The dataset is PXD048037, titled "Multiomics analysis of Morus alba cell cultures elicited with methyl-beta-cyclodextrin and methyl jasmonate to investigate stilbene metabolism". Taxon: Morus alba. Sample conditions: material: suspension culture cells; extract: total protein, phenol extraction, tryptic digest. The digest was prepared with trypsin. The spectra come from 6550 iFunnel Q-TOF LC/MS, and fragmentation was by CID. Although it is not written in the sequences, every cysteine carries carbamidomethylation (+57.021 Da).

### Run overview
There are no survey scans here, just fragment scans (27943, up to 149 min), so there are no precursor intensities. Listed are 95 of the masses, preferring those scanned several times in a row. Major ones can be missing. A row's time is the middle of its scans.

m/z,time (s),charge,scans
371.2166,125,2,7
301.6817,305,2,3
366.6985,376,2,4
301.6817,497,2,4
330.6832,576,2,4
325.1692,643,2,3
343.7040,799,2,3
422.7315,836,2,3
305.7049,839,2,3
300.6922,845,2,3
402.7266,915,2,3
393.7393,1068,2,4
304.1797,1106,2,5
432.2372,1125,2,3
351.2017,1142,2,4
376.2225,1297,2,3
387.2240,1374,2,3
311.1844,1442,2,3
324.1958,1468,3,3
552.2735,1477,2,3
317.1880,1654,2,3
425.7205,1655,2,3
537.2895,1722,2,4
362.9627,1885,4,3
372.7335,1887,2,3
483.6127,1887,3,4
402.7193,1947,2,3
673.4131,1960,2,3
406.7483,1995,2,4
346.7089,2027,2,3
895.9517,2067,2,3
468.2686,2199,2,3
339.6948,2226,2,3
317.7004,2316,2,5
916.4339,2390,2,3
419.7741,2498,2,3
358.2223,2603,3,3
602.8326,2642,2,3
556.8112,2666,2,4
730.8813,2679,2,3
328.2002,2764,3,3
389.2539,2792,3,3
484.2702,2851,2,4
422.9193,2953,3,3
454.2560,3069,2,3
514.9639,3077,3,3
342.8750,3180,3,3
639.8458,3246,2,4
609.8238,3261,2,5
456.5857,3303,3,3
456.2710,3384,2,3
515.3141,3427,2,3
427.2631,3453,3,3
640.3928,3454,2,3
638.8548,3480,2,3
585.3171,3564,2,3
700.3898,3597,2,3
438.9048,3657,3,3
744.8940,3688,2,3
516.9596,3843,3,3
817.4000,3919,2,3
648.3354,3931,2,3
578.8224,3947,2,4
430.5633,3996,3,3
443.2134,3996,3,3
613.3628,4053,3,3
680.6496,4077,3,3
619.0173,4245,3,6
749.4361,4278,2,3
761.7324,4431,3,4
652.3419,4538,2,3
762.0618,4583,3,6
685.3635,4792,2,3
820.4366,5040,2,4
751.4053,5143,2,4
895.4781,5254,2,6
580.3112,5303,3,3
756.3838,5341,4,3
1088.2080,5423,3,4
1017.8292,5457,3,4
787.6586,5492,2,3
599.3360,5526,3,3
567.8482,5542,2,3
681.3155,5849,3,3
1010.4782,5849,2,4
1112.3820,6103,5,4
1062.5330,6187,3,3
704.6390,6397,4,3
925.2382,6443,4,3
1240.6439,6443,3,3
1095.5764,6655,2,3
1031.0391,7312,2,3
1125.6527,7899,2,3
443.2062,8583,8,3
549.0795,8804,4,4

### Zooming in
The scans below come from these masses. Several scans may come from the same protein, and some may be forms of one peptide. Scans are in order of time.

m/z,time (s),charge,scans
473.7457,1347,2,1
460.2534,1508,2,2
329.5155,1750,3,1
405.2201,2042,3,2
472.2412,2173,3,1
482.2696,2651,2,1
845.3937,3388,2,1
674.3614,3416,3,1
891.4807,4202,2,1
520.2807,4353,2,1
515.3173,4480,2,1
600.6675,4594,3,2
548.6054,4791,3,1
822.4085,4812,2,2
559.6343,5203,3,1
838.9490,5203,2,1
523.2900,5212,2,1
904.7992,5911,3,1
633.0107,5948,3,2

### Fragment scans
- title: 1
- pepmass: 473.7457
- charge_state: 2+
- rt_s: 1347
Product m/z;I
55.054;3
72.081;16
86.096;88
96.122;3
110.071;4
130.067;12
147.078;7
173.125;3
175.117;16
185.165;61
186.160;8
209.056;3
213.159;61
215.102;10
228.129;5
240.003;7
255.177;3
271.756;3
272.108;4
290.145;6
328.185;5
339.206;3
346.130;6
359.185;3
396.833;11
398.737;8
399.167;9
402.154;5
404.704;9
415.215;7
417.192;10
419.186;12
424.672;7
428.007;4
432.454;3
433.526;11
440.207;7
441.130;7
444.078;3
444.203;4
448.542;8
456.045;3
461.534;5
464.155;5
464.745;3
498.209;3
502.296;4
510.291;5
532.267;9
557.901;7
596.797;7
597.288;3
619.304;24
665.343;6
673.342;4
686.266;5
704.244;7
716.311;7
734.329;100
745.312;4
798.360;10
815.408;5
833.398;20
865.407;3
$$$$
Assignment: IVDSIEDR
Posterior probability: 0.99
Labelled peaks: [(175.12, "y1 +R"), (290.15, "y2 +D"), (419.19, "y3 +E"), (532.27, "y4 +I"), (619.30, "y5 +S"), (734.33, "y6 +D"), (833.40, "y7 +V"), (213.16, "b2 +IV"), (328.19, "b3 +D"), (415.22, "b4 +S"), (402.15, "y3-17"), (716.31, "y6-18"), (510.29, "b5-18"), (185.17, "a2"), (464.75, "p-18(2+)"), (215.10, "int. VD"), (72.08, "immonium V"), (86.10, "immonium L/I")]

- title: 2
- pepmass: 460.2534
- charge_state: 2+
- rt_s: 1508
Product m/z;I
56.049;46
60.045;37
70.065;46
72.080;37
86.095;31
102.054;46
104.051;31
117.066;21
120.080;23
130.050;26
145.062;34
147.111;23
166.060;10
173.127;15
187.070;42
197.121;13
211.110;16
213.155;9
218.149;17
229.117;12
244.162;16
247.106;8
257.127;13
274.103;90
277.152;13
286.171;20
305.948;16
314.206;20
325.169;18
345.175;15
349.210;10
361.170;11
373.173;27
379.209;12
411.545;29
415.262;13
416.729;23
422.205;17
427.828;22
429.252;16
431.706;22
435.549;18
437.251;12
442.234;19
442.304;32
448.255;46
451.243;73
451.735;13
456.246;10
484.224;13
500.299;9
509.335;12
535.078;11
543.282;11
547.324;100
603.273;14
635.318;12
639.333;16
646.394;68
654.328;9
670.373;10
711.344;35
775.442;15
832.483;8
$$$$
Assignment: SGEVVMVAK
Posterior probability: 0.90
Labelled peaks: [(147.11, "y1 +K"), (218.15, "y2 +A"), (448.26, "y4 +MV"), (547.32, "y5 +V"), (646.39, "y6 +V"), (775.44, "y7 +E"), (416.73, "y8(2+) +G"), (145.06, "b2 +SG"), (274.10, "b3 +E"), (373.17, "b4 +V"), (603.27, "b6 +VM"), (60.05, "a1"), (117.07, "a2"), (345.18, "a4"), (451.24, "p-18(2+)"), (451.74, "p-17(2+)"), (187.07, "int. GE"), (229.12, "int. EV"), (429.25, "int. VVMV"), (72.08, "immonium V"), (102.05, "immonium E"), (104.05, "immonium M")]

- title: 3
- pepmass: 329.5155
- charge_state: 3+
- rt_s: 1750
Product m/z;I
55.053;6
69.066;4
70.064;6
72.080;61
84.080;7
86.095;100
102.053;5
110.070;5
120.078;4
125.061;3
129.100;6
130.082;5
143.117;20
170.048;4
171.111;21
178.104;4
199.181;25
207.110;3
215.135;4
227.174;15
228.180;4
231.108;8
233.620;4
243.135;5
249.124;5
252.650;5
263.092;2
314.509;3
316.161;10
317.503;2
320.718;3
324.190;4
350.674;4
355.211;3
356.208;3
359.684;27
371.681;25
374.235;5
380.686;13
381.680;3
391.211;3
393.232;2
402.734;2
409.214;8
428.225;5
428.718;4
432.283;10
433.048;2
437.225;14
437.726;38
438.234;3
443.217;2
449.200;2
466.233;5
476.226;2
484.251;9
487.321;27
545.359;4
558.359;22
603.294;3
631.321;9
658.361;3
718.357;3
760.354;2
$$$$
Assignment: IIEFEAHK
Posterior probability: 0.98
Labelled peaks: [(355.21, "y3 +AHK"), (484.25, "y4 +E"), (631.32, "y5 +F"), (316.16, "y5(2+)"), (760.35, "y6 +E"), (380.69, "y6(2+)"), (437.23, "y7(2+) +I"), (227.17, "b2 +II"), (129.10, "y1-18"), (466.23, "y4-18"), (233.62, "y4-18(2+)"), (371.68, "y6-18(2+)"), (428.23, "y7-18(2+)"), (428.72, "y7-17(2+)"), (199.18, "a2"), (84.08, "immonium K-17"), (86.10, "immonium L/I"), (110.07, "immonium H")]

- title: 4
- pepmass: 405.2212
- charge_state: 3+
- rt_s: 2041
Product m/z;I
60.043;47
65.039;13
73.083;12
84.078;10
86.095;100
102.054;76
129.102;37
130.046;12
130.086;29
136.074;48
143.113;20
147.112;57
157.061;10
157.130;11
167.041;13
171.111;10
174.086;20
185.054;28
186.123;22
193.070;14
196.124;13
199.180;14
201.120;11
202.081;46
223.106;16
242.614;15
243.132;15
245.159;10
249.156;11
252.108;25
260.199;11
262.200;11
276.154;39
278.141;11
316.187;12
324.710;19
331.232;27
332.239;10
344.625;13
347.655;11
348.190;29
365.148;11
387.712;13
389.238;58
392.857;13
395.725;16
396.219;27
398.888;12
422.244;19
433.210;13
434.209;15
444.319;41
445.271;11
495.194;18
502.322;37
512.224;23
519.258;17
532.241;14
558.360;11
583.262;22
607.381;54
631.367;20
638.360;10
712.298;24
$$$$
Assignment: unidentified

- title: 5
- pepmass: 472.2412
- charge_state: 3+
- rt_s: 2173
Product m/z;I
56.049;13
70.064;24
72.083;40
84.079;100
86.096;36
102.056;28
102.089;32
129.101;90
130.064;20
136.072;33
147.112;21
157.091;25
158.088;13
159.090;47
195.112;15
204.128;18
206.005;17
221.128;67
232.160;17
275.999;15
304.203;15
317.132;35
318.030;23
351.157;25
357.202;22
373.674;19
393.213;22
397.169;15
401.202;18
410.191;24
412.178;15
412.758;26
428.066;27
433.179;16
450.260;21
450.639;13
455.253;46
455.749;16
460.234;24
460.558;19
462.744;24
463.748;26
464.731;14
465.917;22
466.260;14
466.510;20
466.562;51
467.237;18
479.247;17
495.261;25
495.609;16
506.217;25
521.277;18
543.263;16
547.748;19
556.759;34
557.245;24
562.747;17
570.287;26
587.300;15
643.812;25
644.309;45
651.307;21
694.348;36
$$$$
Assignment: KFDDKEWYVGK
Posterior probability: 0.85
Labelled peaks: [(147.11, "y1 +K"), (466.26, "y4 +YVG"), (455.25, "y7(2+) +KEW"), (643.81, "y10(2+) +FDD"), (506.22, "b4"), (556.76, "b8(2+)"), (129.10, "y1-18"), (373.67, "b6-17(2+)"), (547.75, "b8-18(2+)"), (466.56, "p-17(3+)"), (72.08, "immonium V"), (84.08, "immonium K-17"), (102.06, "immonium E"), (159.09, "immonium W")]

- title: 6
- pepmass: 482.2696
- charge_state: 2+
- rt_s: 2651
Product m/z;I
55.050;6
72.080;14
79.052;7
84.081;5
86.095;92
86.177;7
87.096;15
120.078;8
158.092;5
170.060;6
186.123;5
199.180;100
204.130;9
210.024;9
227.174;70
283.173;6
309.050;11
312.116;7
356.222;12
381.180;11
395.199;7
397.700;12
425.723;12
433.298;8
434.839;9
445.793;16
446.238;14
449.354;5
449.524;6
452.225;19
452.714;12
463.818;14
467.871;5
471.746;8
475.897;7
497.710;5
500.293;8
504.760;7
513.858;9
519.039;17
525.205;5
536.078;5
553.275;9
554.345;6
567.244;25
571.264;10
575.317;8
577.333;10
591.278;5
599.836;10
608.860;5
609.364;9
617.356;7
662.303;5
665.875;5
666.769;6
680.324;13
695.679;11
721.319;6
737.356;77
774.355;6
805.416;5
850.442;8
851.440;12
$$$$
Assignment: ILGIDGGYR
Posterior probability: 0.99
Labelled peaks: [(395.20, "y3 +GYR"), (452.23, "y4 +G"), (567.24, "y5 +D"), (680.32, "y6 +I"), (737.36, "y7 +G"), (850.44, "y8 +L"), (425.72, "y8(2+)"), (227.17, "b2 +IL"), (158.09, "y1-17"), (199.18, "a2"), (86.10, "immonium L/I")]

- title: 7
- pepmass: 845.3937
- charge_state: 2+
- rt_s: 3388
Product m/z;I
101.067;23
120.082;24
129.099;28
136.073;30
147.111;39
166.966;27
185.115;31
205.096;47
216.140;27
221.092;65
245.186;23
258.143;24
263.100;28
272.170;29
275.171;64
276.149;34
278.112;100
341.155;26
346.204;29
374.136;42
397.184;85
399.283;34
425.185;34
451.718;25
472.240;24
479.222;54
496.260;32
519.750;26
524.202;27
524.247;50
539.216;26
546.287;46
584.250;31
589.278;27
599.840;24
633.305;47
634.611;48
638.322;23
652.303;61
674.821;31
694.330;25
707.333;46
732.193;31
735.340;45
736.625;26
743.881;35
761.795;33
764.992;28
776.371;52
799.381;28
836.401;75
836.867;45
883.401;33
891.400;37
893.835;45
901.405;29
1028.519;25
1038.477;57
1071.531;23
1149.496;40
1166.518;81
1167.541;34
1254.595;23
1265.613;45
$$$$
Assignment: GYGFVQFDTEEAAQK
Posterior probability: 0.99
Labelled peaks: [(147.11, "y1 +K"), (275.17, "y2 +Q"), (346.20, "y3 +A"), (546.29, "y5 +EA"), (776.37, "y7 +TE"), (891.40, "y8 +D"), (1038.48, "y9 +F"), (519.75, "y9(2+)"), (1166.52, "y10 +Q"), (1265.61, "y11 +V"), (633.31, "y11(2+)"), (735.34, "y13(2+) +GF"), (221.09, "b2 +GY"), (278.11, "b3 +G"), (425.19, "b4 +F"), (524.25, "b5 +V"), (652.30, "b6 +Q"), (799.38, "b7 +F"), (258.14, "y2-17"), (1149.50, "y10-17"), (397.18, "a4"), (836.40, "p-18(2+)"), (836.87, "p-17(2+)"), (205.10, "int. GF"), (263.10, "int. FD"), (120.08, "immonium F"), (136.07, "immonium Y")]

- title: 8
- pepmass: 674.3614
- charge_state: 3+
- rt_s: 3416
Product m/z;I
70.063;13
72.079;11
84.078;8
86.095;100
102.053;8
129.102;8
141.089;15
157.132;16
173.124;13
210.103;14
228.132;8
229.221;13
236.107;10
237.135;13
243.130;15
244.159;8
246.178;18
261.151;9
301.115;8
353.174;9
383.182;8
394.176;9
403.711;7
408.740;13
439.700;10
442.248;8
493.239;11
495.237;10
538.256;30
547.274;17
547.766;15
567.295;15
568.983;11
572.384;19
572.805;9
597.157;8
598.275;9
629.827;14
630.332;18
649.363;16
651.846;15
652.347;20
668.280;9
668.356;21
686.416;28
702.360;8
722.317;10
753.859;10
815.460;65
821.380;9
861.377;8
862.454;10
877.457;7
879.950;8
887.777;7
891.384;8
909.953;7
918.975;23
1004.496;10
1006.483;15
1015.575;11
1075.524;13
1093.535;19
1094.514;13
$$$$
Assignment: AINAAHVEAESIENGIGVVK
Posterior probability: 0.99
Labelled peaks: [(246.18, "y2 +VK"), (572.38, "y6"), (686.42, "y7 +N"), (815.46, "y8 +E"), (1015.58, "y10 +SI"), (572.81, "y11(2+) +E"), (918.98, "y18(2+)"), (403.71, "b8(2+)"), (877.46, "b9 +A"), (1006.48, "b10 +E"), (1093.54, "b11 +S"), (547.27, "b11(2+)"), (753.86, "b15(2+)"), (129.10, "y1-18"), (909.95, "y18-18(2+)"), (495.24, "b10-17(2+)"), (1075.52, "b11-18"), (538.26, "b11-18(2+)"), (879.95, "b18-17(2+)"), (157.13, "a2"), (668.36, "p-18(3+)"), (228.13, "int. IN"), (237.14, "int. HV"), (301.12, "int. ENG"), (72.08, "immonium V"), (86.10, "immonium L/I")]

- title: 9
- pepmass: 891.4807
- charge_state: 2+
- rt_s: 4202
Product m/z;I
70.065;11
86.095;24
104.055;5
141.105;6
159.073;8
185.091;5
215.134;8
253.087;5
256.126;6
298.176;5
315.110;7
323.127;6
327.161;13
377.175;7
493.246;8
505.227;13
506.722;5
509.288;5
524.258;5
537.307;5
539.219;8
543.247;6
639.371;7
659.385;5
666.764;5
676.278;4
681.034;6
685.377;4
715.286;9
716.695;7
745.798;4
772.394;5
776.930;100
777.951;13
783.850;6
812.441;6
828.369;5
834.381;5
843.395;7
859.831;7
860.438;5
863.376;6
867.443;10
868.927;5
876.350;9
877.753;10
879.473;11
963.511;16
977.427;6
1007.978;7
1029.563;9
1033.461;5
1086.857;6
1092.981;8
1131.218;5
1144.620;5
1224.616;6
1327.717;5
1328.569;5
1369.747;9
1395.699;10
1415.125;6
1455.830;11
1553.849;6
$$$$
Assignment: SAAPPLTDPITLTVEEK
Posterior probability: 0.90
Labelled peaks: [(1029.56, "y9"), (1144.62, "y10 +D"), (776.93, "y14(2+)"), (812.44, "y15(2+) +A"), (327.16, "b4"), (537.31, "b6 +PL"), (963.51, "b10"), (70.07, "immonium P"), (86.10, "immonium L/I")]

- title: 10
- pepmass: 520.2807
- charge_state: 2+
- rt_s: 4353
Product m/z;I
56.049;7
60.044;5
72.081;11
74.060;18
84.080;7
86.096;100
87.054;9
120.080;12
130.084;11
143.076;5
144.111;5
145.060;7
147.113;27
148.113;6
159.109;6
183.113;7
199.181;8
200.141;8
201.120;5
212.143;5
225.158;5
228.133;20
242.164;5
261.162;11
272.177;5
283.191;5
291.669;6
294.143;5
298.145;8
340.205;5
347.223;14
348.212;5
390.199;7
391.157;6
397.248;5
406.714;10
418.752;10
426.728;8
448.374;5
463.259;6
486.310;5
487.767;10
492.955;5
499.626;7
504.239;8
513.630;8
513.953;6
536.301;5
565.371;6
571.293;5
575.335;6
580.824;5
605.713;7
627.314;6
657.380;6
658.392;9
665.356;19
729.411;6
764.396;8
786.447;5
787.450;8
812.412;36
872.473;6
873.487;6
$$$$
Assignment: GGLFEFIEK
Posterior probability: 0.90
Labelled peaks: [(147.11, "y1 +K"), (536.30, "y4 +FIE"), (665.36, "y5 +E"), (812.41, "y6 +F"), (406.71, "y6(2+)"), (463.26, "y7(2+) +L"), (228.13, "b3 +GGL"), (504.24, "b5 +FE"), (764.40, "b7 +FI"), (130.08, "y1-17"), (87.05, "a2"), (200.14, "a3"), (390.20, "int. LFE"), (84.08, "immonium K-17"), (86.10, "immonium L/I"), (120.08, "immonium F")]

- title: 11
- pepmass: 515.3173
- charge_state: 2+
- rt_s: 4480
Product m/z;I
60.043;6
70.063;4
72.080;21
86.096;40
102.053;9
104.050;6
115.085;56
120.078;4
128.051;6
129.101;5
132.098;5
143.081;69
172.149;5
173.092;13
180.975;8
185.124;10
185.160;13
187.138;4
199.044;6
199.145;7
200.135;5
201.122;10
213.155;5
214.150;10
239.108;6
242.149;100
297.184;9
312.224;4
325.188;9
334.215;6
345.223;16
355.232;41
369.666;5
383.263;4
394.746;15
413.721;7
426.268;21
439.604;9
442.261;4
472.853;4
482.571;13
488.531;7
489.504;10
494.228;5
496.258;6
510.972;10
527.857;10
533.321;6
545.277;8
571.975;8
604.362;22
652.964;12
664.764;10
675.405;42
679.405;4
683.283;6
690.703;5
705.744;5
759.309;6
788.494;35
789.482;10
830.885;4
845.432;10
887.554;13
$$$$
Assignment: [+43.0058]-VVLAASIVSK
Posterior probability: 0.90
Labelled peaks: [(533.32, "y5"), (604.36, "y6 +A"), (675.41, "y7 +A"), (788.49, "y8 +L"), (394.75, "y8(2+)"), (887.55, "y9 +V"), (143.08, "b1 +[+43.0058]-V"), (242.15, "b2 +V"), (355.23, "b3 +L"), (426.27, "b4 +A"), (129.10, "y1-18"), (679.41, "b7-18"), (115.09, "a1"), (214.15, "a2"), (201.12, "int. SI"), (60.04, "immonium S"), (72.08, "immonium V"), (86.10, "immonium L/I")]

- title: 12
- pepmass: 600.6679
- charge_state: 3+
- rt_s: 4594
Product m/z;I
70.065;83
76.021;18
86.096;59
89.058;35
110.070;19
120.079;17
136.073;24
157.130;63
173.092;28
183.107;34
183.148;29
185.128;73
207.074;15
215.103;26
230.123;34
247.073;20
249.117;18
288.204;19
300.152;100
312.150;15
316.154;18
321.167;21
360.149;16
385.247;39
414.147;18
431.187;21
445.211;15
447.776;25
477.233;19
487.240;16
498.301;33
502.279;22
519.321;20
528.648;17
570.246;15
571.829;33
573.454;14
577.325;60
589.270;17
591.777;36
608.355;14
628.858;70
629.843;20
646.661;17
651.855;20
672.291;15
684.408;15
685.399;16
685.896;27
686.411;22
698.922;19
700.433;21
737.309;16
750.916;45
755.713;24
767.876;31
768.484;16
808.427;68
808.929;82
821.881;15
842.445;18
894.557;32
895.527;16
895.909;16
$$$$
Assignment: ALDMLNFTPLNGKPIR
Posterior probability: 0.99
Labelled peaks: [(288.20, "y2 +IR"), (385.25, "y3 +P"), (684.41, "y6 +NGK"), (894.56, "y8 +PL"), (447.78, "y8(2+)"), (498.30, "y9(2+) +T"), (571.83, "y10(2+) +F"), (628.86, "y11(2+) +N"), (685.40, "y12(2+) +L"), (750.92, "y13(2+) +M"), (808.43, "y14(2+) +D"), (185.13, "b2 +AL"), (300.15, "b3 +D"), (431.19, "b4 +M"), (157.13, "a2"), (70.07, "immonium P"), (86.10, "immonium L/I"), (120.08, "immonium F"), (808.93, "y14(2+)+i")]

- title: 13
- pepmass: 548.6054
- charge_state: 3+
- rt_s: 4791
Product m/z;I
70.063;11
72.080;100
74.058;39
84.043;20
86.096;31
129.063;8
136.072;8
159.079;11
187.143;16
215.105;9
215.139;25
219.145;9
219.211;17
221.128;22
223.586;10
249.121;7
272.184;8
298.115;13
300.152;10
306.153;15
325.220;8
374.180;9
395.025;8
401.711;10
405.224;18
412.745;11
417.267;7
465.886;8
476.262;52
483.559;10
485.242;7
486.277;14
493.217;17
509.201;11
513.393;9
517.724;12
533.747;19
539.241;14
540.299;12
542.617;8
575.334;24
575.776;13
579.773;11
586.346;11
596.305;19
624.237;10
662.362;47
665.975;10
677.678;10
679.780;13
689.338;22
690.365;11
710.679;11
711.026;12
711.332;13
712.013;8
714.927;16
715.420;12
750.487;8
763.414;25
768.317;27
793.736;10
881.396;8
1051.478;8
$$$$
Assignment: TFGEFGELTSVAVMR
Posterior probability: 0.90
Labelled peaks: [(306.15, "y2 +MR"), (405.22, "y3 +V"), (476.26, "y4 +A"), (575.33, "y5 +V"), (662.36, "y6 +S"), (763.41, "y7 +T"), (249.12, "b2 +TF"), (768.32, "b7"), (881.40, "b8 +L"), (596.31, "y11-18(2+)"), (689.34, "y13-18(2+)"), (1051.48, "b10-18"), (74.06, "a1"), (221.13, "a2"), (187.14, "int. LT-28"), (215.14, "int. LT"), (300.15, "int. GEL"), (72.08, "immonium V"), (84.04, "immonium E-18"), (86.10, "immonium L/I")]

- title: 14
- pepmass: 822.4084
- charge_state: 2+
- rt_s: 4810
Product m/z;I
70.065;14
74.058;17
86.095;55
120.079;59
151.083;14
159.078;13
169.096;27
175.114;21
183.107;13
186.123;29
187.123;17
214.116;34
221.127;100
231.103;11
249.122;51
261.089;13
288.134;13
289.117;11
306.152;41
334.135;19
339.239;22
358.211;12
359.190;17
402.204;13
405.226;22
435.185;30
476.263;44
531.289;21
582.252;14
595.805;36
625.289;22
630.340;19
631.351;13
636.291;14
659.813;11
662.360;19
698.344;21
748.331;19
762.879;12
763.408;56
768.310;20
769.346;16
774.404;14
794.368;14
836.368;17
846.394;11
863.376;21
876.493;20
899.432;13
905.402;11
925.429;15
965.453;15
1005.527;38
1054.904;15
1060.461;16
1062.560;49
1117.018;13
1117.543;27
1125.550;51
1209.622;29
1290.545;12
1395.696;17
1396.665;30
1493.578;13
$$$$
Same neutral mass as scan 13, in a different charge state and at about the same time. Shared peaks include that scan's b2, b7, y3, y4, y6 and y7.
Assignment: TFGEFGELTSVAVMR
Posterior probability: 0.99
Labelled peaks: [(405.23, "y3 +VMR"), (476.26, "y4 +A"), (662.36, "y6 +SV"), (763.41, "y7 +T"), (876.49, "y8 +L"), (1005.53, "y9 +E"), (1062.56, "y10 +G"), (1209.62, "y11 +F"), (1395.70, "y13 +GE"), (698.34, "y13(2+)"), (249.12, "b2 +TF"), (435.19, "b4 +GE"), (582.25, "b5 +F"), (768.31, "b7 +GE"), (762.88, "y14-18(2+)"), (288.13, "b3-18"), (221.13, "a2"), (334.14, "int. FGE"), (359.19, "int. TSVA"), (86.10, "immonium L/I"), (120.08, "immonium F")]

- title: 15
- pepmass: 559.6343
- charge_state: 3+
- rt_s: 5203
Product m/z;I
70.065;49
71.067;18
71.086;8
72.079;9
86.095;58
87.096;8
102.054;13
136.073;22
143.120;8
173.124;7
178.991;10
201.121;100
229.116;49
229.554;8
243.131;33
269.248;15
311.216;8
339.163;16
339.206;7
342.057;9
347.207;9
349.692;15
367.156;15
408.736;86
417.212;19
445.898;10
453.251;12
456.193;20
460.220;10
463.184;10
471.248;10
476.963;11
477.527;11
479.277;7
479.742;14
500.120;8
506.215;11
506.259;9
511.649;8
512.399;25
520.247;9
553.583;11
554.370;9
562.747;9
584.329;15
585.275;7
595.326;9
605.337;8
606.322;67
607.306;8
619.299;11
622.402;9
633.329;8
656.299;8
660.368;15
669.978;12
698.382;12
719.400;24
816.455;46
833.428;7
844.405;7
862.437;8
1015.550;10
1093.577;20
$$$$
Assignment: DLLEINYPIGPFGTK
Posterior probability: 0.99
Labelled peaks: [(606.32, "y6"), (719.40, "y7 +I"), (816.46, "y8 +P"), (408.74, "y8(2+)"), (1093.58, "y10 +NY"), (229.12, "b2 +DL"), (471.25, "b4 +LE"), (584.33, "b5 +I"), (698.38, "b6 +N"), (595.33, "y11-17(2+)"), (844.41, "b7-17"), (201.12, "a2"), (70.07, "immonium P"), (86.10, "immonium L/I"), (102.05, "immonium E"), (136.07, "immonium Y")]

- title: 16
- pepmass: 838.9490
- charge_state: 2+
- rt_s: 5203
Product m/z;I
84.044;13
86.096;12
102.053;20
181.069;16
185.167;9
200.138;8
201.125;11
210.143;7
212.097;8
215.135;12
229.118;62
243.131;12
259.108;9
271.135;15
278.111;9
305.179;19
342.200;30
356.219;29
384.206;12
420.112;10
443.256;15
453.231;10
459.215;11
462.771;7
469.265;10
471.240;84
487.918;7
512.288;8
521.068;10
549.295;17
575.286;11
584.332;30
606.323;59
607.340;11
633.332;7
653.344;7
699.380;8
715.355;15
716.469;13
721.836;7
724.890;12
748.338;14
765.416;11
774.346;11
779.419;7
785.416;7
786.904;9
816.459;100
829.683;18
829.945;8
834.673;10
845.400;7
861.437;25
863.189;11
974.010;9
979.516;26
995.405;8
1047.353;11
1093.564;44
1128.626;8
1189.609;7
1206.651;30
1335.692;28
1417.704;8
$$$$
The same neutral mass as scan 15, in a different charge state and at about the same time. Recurring here: that scan's b2, b4, b5, y6, y8 and y10.
Assignment: DLLEINYPIGPFGTK
Posterior probability: 0.99
Labelled peaks: [(305.18, "y3 +GTK"), (549.30, "y5 +PF"), (606.32, "y6 +G"), (816.46, "y8 +PI"), (979.52, "y9 +Y"), (1093.56, "y10 +N"), (1206.65, "y11 +I"), (1335.69, "y12 +E"), (724.89, "y13(2+) +L"), (229.12, "b2 +DL"), (342.20, "b3 +L"), (471.24, "b4 +E"), (584.33, "b5 +I"), (861.44, "b7 +NY"), (1189.61, "y11-17"), (453.23, "b4-18"), (201.13, "a2"), (829.95, "p-18(2+)"), (243.13, "int. LE"), (278.11, "int. NY"), (356.22, "int. LLE"), (512.29, "int. PIGPF"), (84.04, "immonium E-18"), (86.10, "immonium L/I"), (102.05, "immonium E")]

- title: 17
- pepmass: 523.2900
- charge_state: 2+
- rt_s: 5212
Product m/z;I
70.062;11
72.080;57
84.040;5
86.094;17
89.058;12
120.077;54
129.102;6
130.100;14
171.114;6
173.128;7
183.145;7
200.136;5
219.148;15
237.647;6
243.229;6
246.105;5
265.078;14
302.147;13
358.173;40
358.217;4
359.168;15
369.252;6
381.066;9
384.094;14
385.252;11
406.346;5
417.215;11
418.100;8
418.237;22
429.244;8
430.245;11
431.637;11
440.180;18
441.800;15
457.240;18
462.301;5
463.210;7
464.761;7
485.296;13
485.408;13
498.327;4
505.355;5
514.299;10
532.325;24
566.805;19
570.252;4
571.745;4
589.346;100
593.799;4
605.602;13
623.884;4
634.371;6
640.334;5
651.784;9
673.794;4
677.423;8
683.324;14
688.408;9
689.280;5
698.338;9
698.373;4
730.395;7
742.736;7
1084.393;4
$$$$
Assignment: [-17.0265]-QVFVGPFLR
Posterior probability: 0.70
Labelled peaks: [(532.33, "y4"), (589.35, "y5 +G"), (688.41, "y6 +V"), (418.24, "y7(2+) +F"), (358.17, "b3 +[-17.0265]-QVF"), (457.24, "b4 +V"), (429.24, "a4"), (514.30, "p-18(2+)"), (302.15, "int. GPF"), (70.06, "immonium P"), (72.08, "immonium V"), (86.09, "immonium L/I"), (120.08, "immonium F")]

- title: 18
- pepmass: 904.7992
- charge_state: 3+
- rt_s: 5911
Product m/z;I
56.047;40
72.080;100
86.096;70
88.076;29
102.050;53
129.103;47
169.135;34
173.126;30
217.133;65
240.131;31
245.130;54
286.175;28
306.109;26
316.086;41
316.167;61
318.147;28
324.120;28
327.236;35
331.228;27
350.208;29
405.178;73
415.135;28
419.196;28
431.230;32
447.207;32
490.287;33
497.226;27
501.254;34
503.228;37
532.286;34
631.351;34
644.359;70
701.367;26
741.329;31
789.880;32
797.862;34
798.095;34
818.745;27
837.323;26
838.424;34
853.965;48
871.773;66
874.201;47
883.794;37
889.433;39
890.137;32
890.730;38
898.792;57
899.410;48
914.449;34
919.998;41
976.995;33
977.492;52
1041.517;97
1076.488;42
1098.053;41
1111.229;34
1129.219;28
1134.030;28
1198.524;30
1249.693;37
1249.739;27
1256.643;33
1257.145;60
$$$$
Assignment: VTGM[+15.9949]LLEMDQTEVLHLLESPEALK
Posterior probability: 0.90
Labelled peaks: [(331.23, "y3 +ALK"), (644.36, "y6 +SPE"), (1249.69, "y11"), (853.97, "y15(2+)"), (977.00, "y17(2+) +MD"), (1041.52, "y18(2+) +E"), (1098.05, "y19(2+) +L"), (1256.64, "y22(2+) +GM[+15.9949]L"), (871.77, "y23(3+) +T"), (405.18, "b4"), (631.35, "b6 +LL"), (129.10, "y1-18"), (240.13, "b3-18"), (173.13, "a2"), (898.79, "p-18(3+)"), (306.11, "int. TGM[+15.9949]"), (318.15, "int. GM[+15.9949]L"), (419.20, "int. TGM[+15.9949]L"), (431.23, "int. GM[+15.9949]LL"), (72.08, "immonium V"), (86.10, "immonium L/I"), (977.49, "y17(2+)+i"), (1257.15, "y22(2+)+i")]

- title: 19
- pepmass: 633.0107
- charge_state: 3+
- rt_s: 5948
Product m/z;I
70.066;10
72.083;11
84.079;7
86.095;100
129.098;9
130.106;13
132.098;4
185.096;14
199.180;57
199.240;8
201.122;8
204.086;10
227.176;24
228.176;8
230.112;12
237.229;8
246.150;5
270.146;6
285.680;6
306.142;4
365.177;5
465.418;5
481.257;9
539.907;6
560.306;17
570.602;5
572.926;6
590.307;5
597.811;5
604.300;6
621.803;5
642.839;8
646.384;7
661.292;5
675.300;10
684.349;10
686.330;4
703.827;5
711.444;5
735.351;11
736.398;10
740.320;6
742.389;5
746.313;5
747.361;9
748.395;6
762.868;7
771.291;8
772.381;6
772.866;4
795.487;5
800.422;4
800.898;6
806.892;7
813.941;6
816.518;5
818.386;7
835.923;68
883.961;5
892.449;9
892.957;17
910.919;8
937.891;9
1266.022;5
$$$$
Assignment: not identified

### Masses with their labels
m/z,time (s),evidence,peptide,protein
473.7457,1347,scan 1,IVDSIEDR,PFK
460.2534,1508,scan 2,SGEVVMVAK,Pre-mRNA-splicing factor ISY1-like protein (W9SMM7)
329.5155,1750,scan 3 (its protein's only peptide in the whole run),IIEFEAHK,Beta'-coat protein (W9S4T4) (rests on one peptide)
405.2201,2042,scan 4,unknown,-
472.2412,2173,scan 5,KFDDKEWYVGK,Polyadenylate-binding protein (W9RY32)
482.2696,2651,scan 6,ILGIDGGYR,PFK
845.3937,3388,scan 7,GYGFVQFDTEEAAQK,Polyadenylate-binding protein (W9RY32)
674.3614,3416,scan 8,AINAAHVEAESIENGIGVVK,PFK
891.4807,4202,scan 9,SAAPPLTDPITLTVEEK,Coatomer subunit delta (W9SBM6)
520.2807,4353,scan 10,GGLFEFIEK,PFK
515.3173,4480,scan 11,[+43.0058]-VVLAASIVSK,Coatomer subunit delta (W9SBM6)
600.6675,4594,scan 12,ALDMLNFTPLNGKPIR,Polyadenylate-binding protein (W9RY32)
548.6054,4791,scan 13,TFGEFGELTSVAVMR,Polyadenylate-binding protein (W9RY32)
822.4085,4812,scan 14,TFGEFGELTSVAVMR,Polyadenylate-binding protein (W9RY32)
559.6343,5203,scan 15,DLLEINYPIGPFGTK,Cytochrome c oxidase subunit 5b-2 (W9QF69)
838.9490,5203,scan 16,DLLEINYPIGPFGTK,Cytochrome c oxidase subunit 5b-2 (W9QF69)
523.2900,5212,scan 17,[-17.0265]-QVFVGPFLR (uncertain),"Polyadenylate-binding protein (W9RY32), if the peptide is right"
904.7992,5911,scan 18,VTGM[+15.9949]LLEMDQTEVLHLLESPEALK,Polyadenylate-binding protein (W9RY32)
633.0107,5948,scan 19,unknown,-

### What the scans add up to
- Scans 1, 6, 8 and 10: 4 peptides of ATP-dependent 6-phosphofructokinase (PFK, W9RMC9, Morus notabilis). These scans cover residues 126-134, 172-179, 242-261 and 305-313 of its 495 residues.
- Scans 5, 7, 12, 13, 14 and 18: 5 peptides of Polyadenylate-binding protein (L484_027495, W9RY32, Morus notabilis). These scans cover residues 87-102, 159-173, 228-242, 273-283 and 591-614 of its 651 residues. Scan 17 may belong here too.
- Scans 9 and 11: 2 peptides of Coatomer subunit delta (L484_018509, W9SBM6, Morus notabilis). These scans cover residues 2-11 and 279-295 of its 529 residues.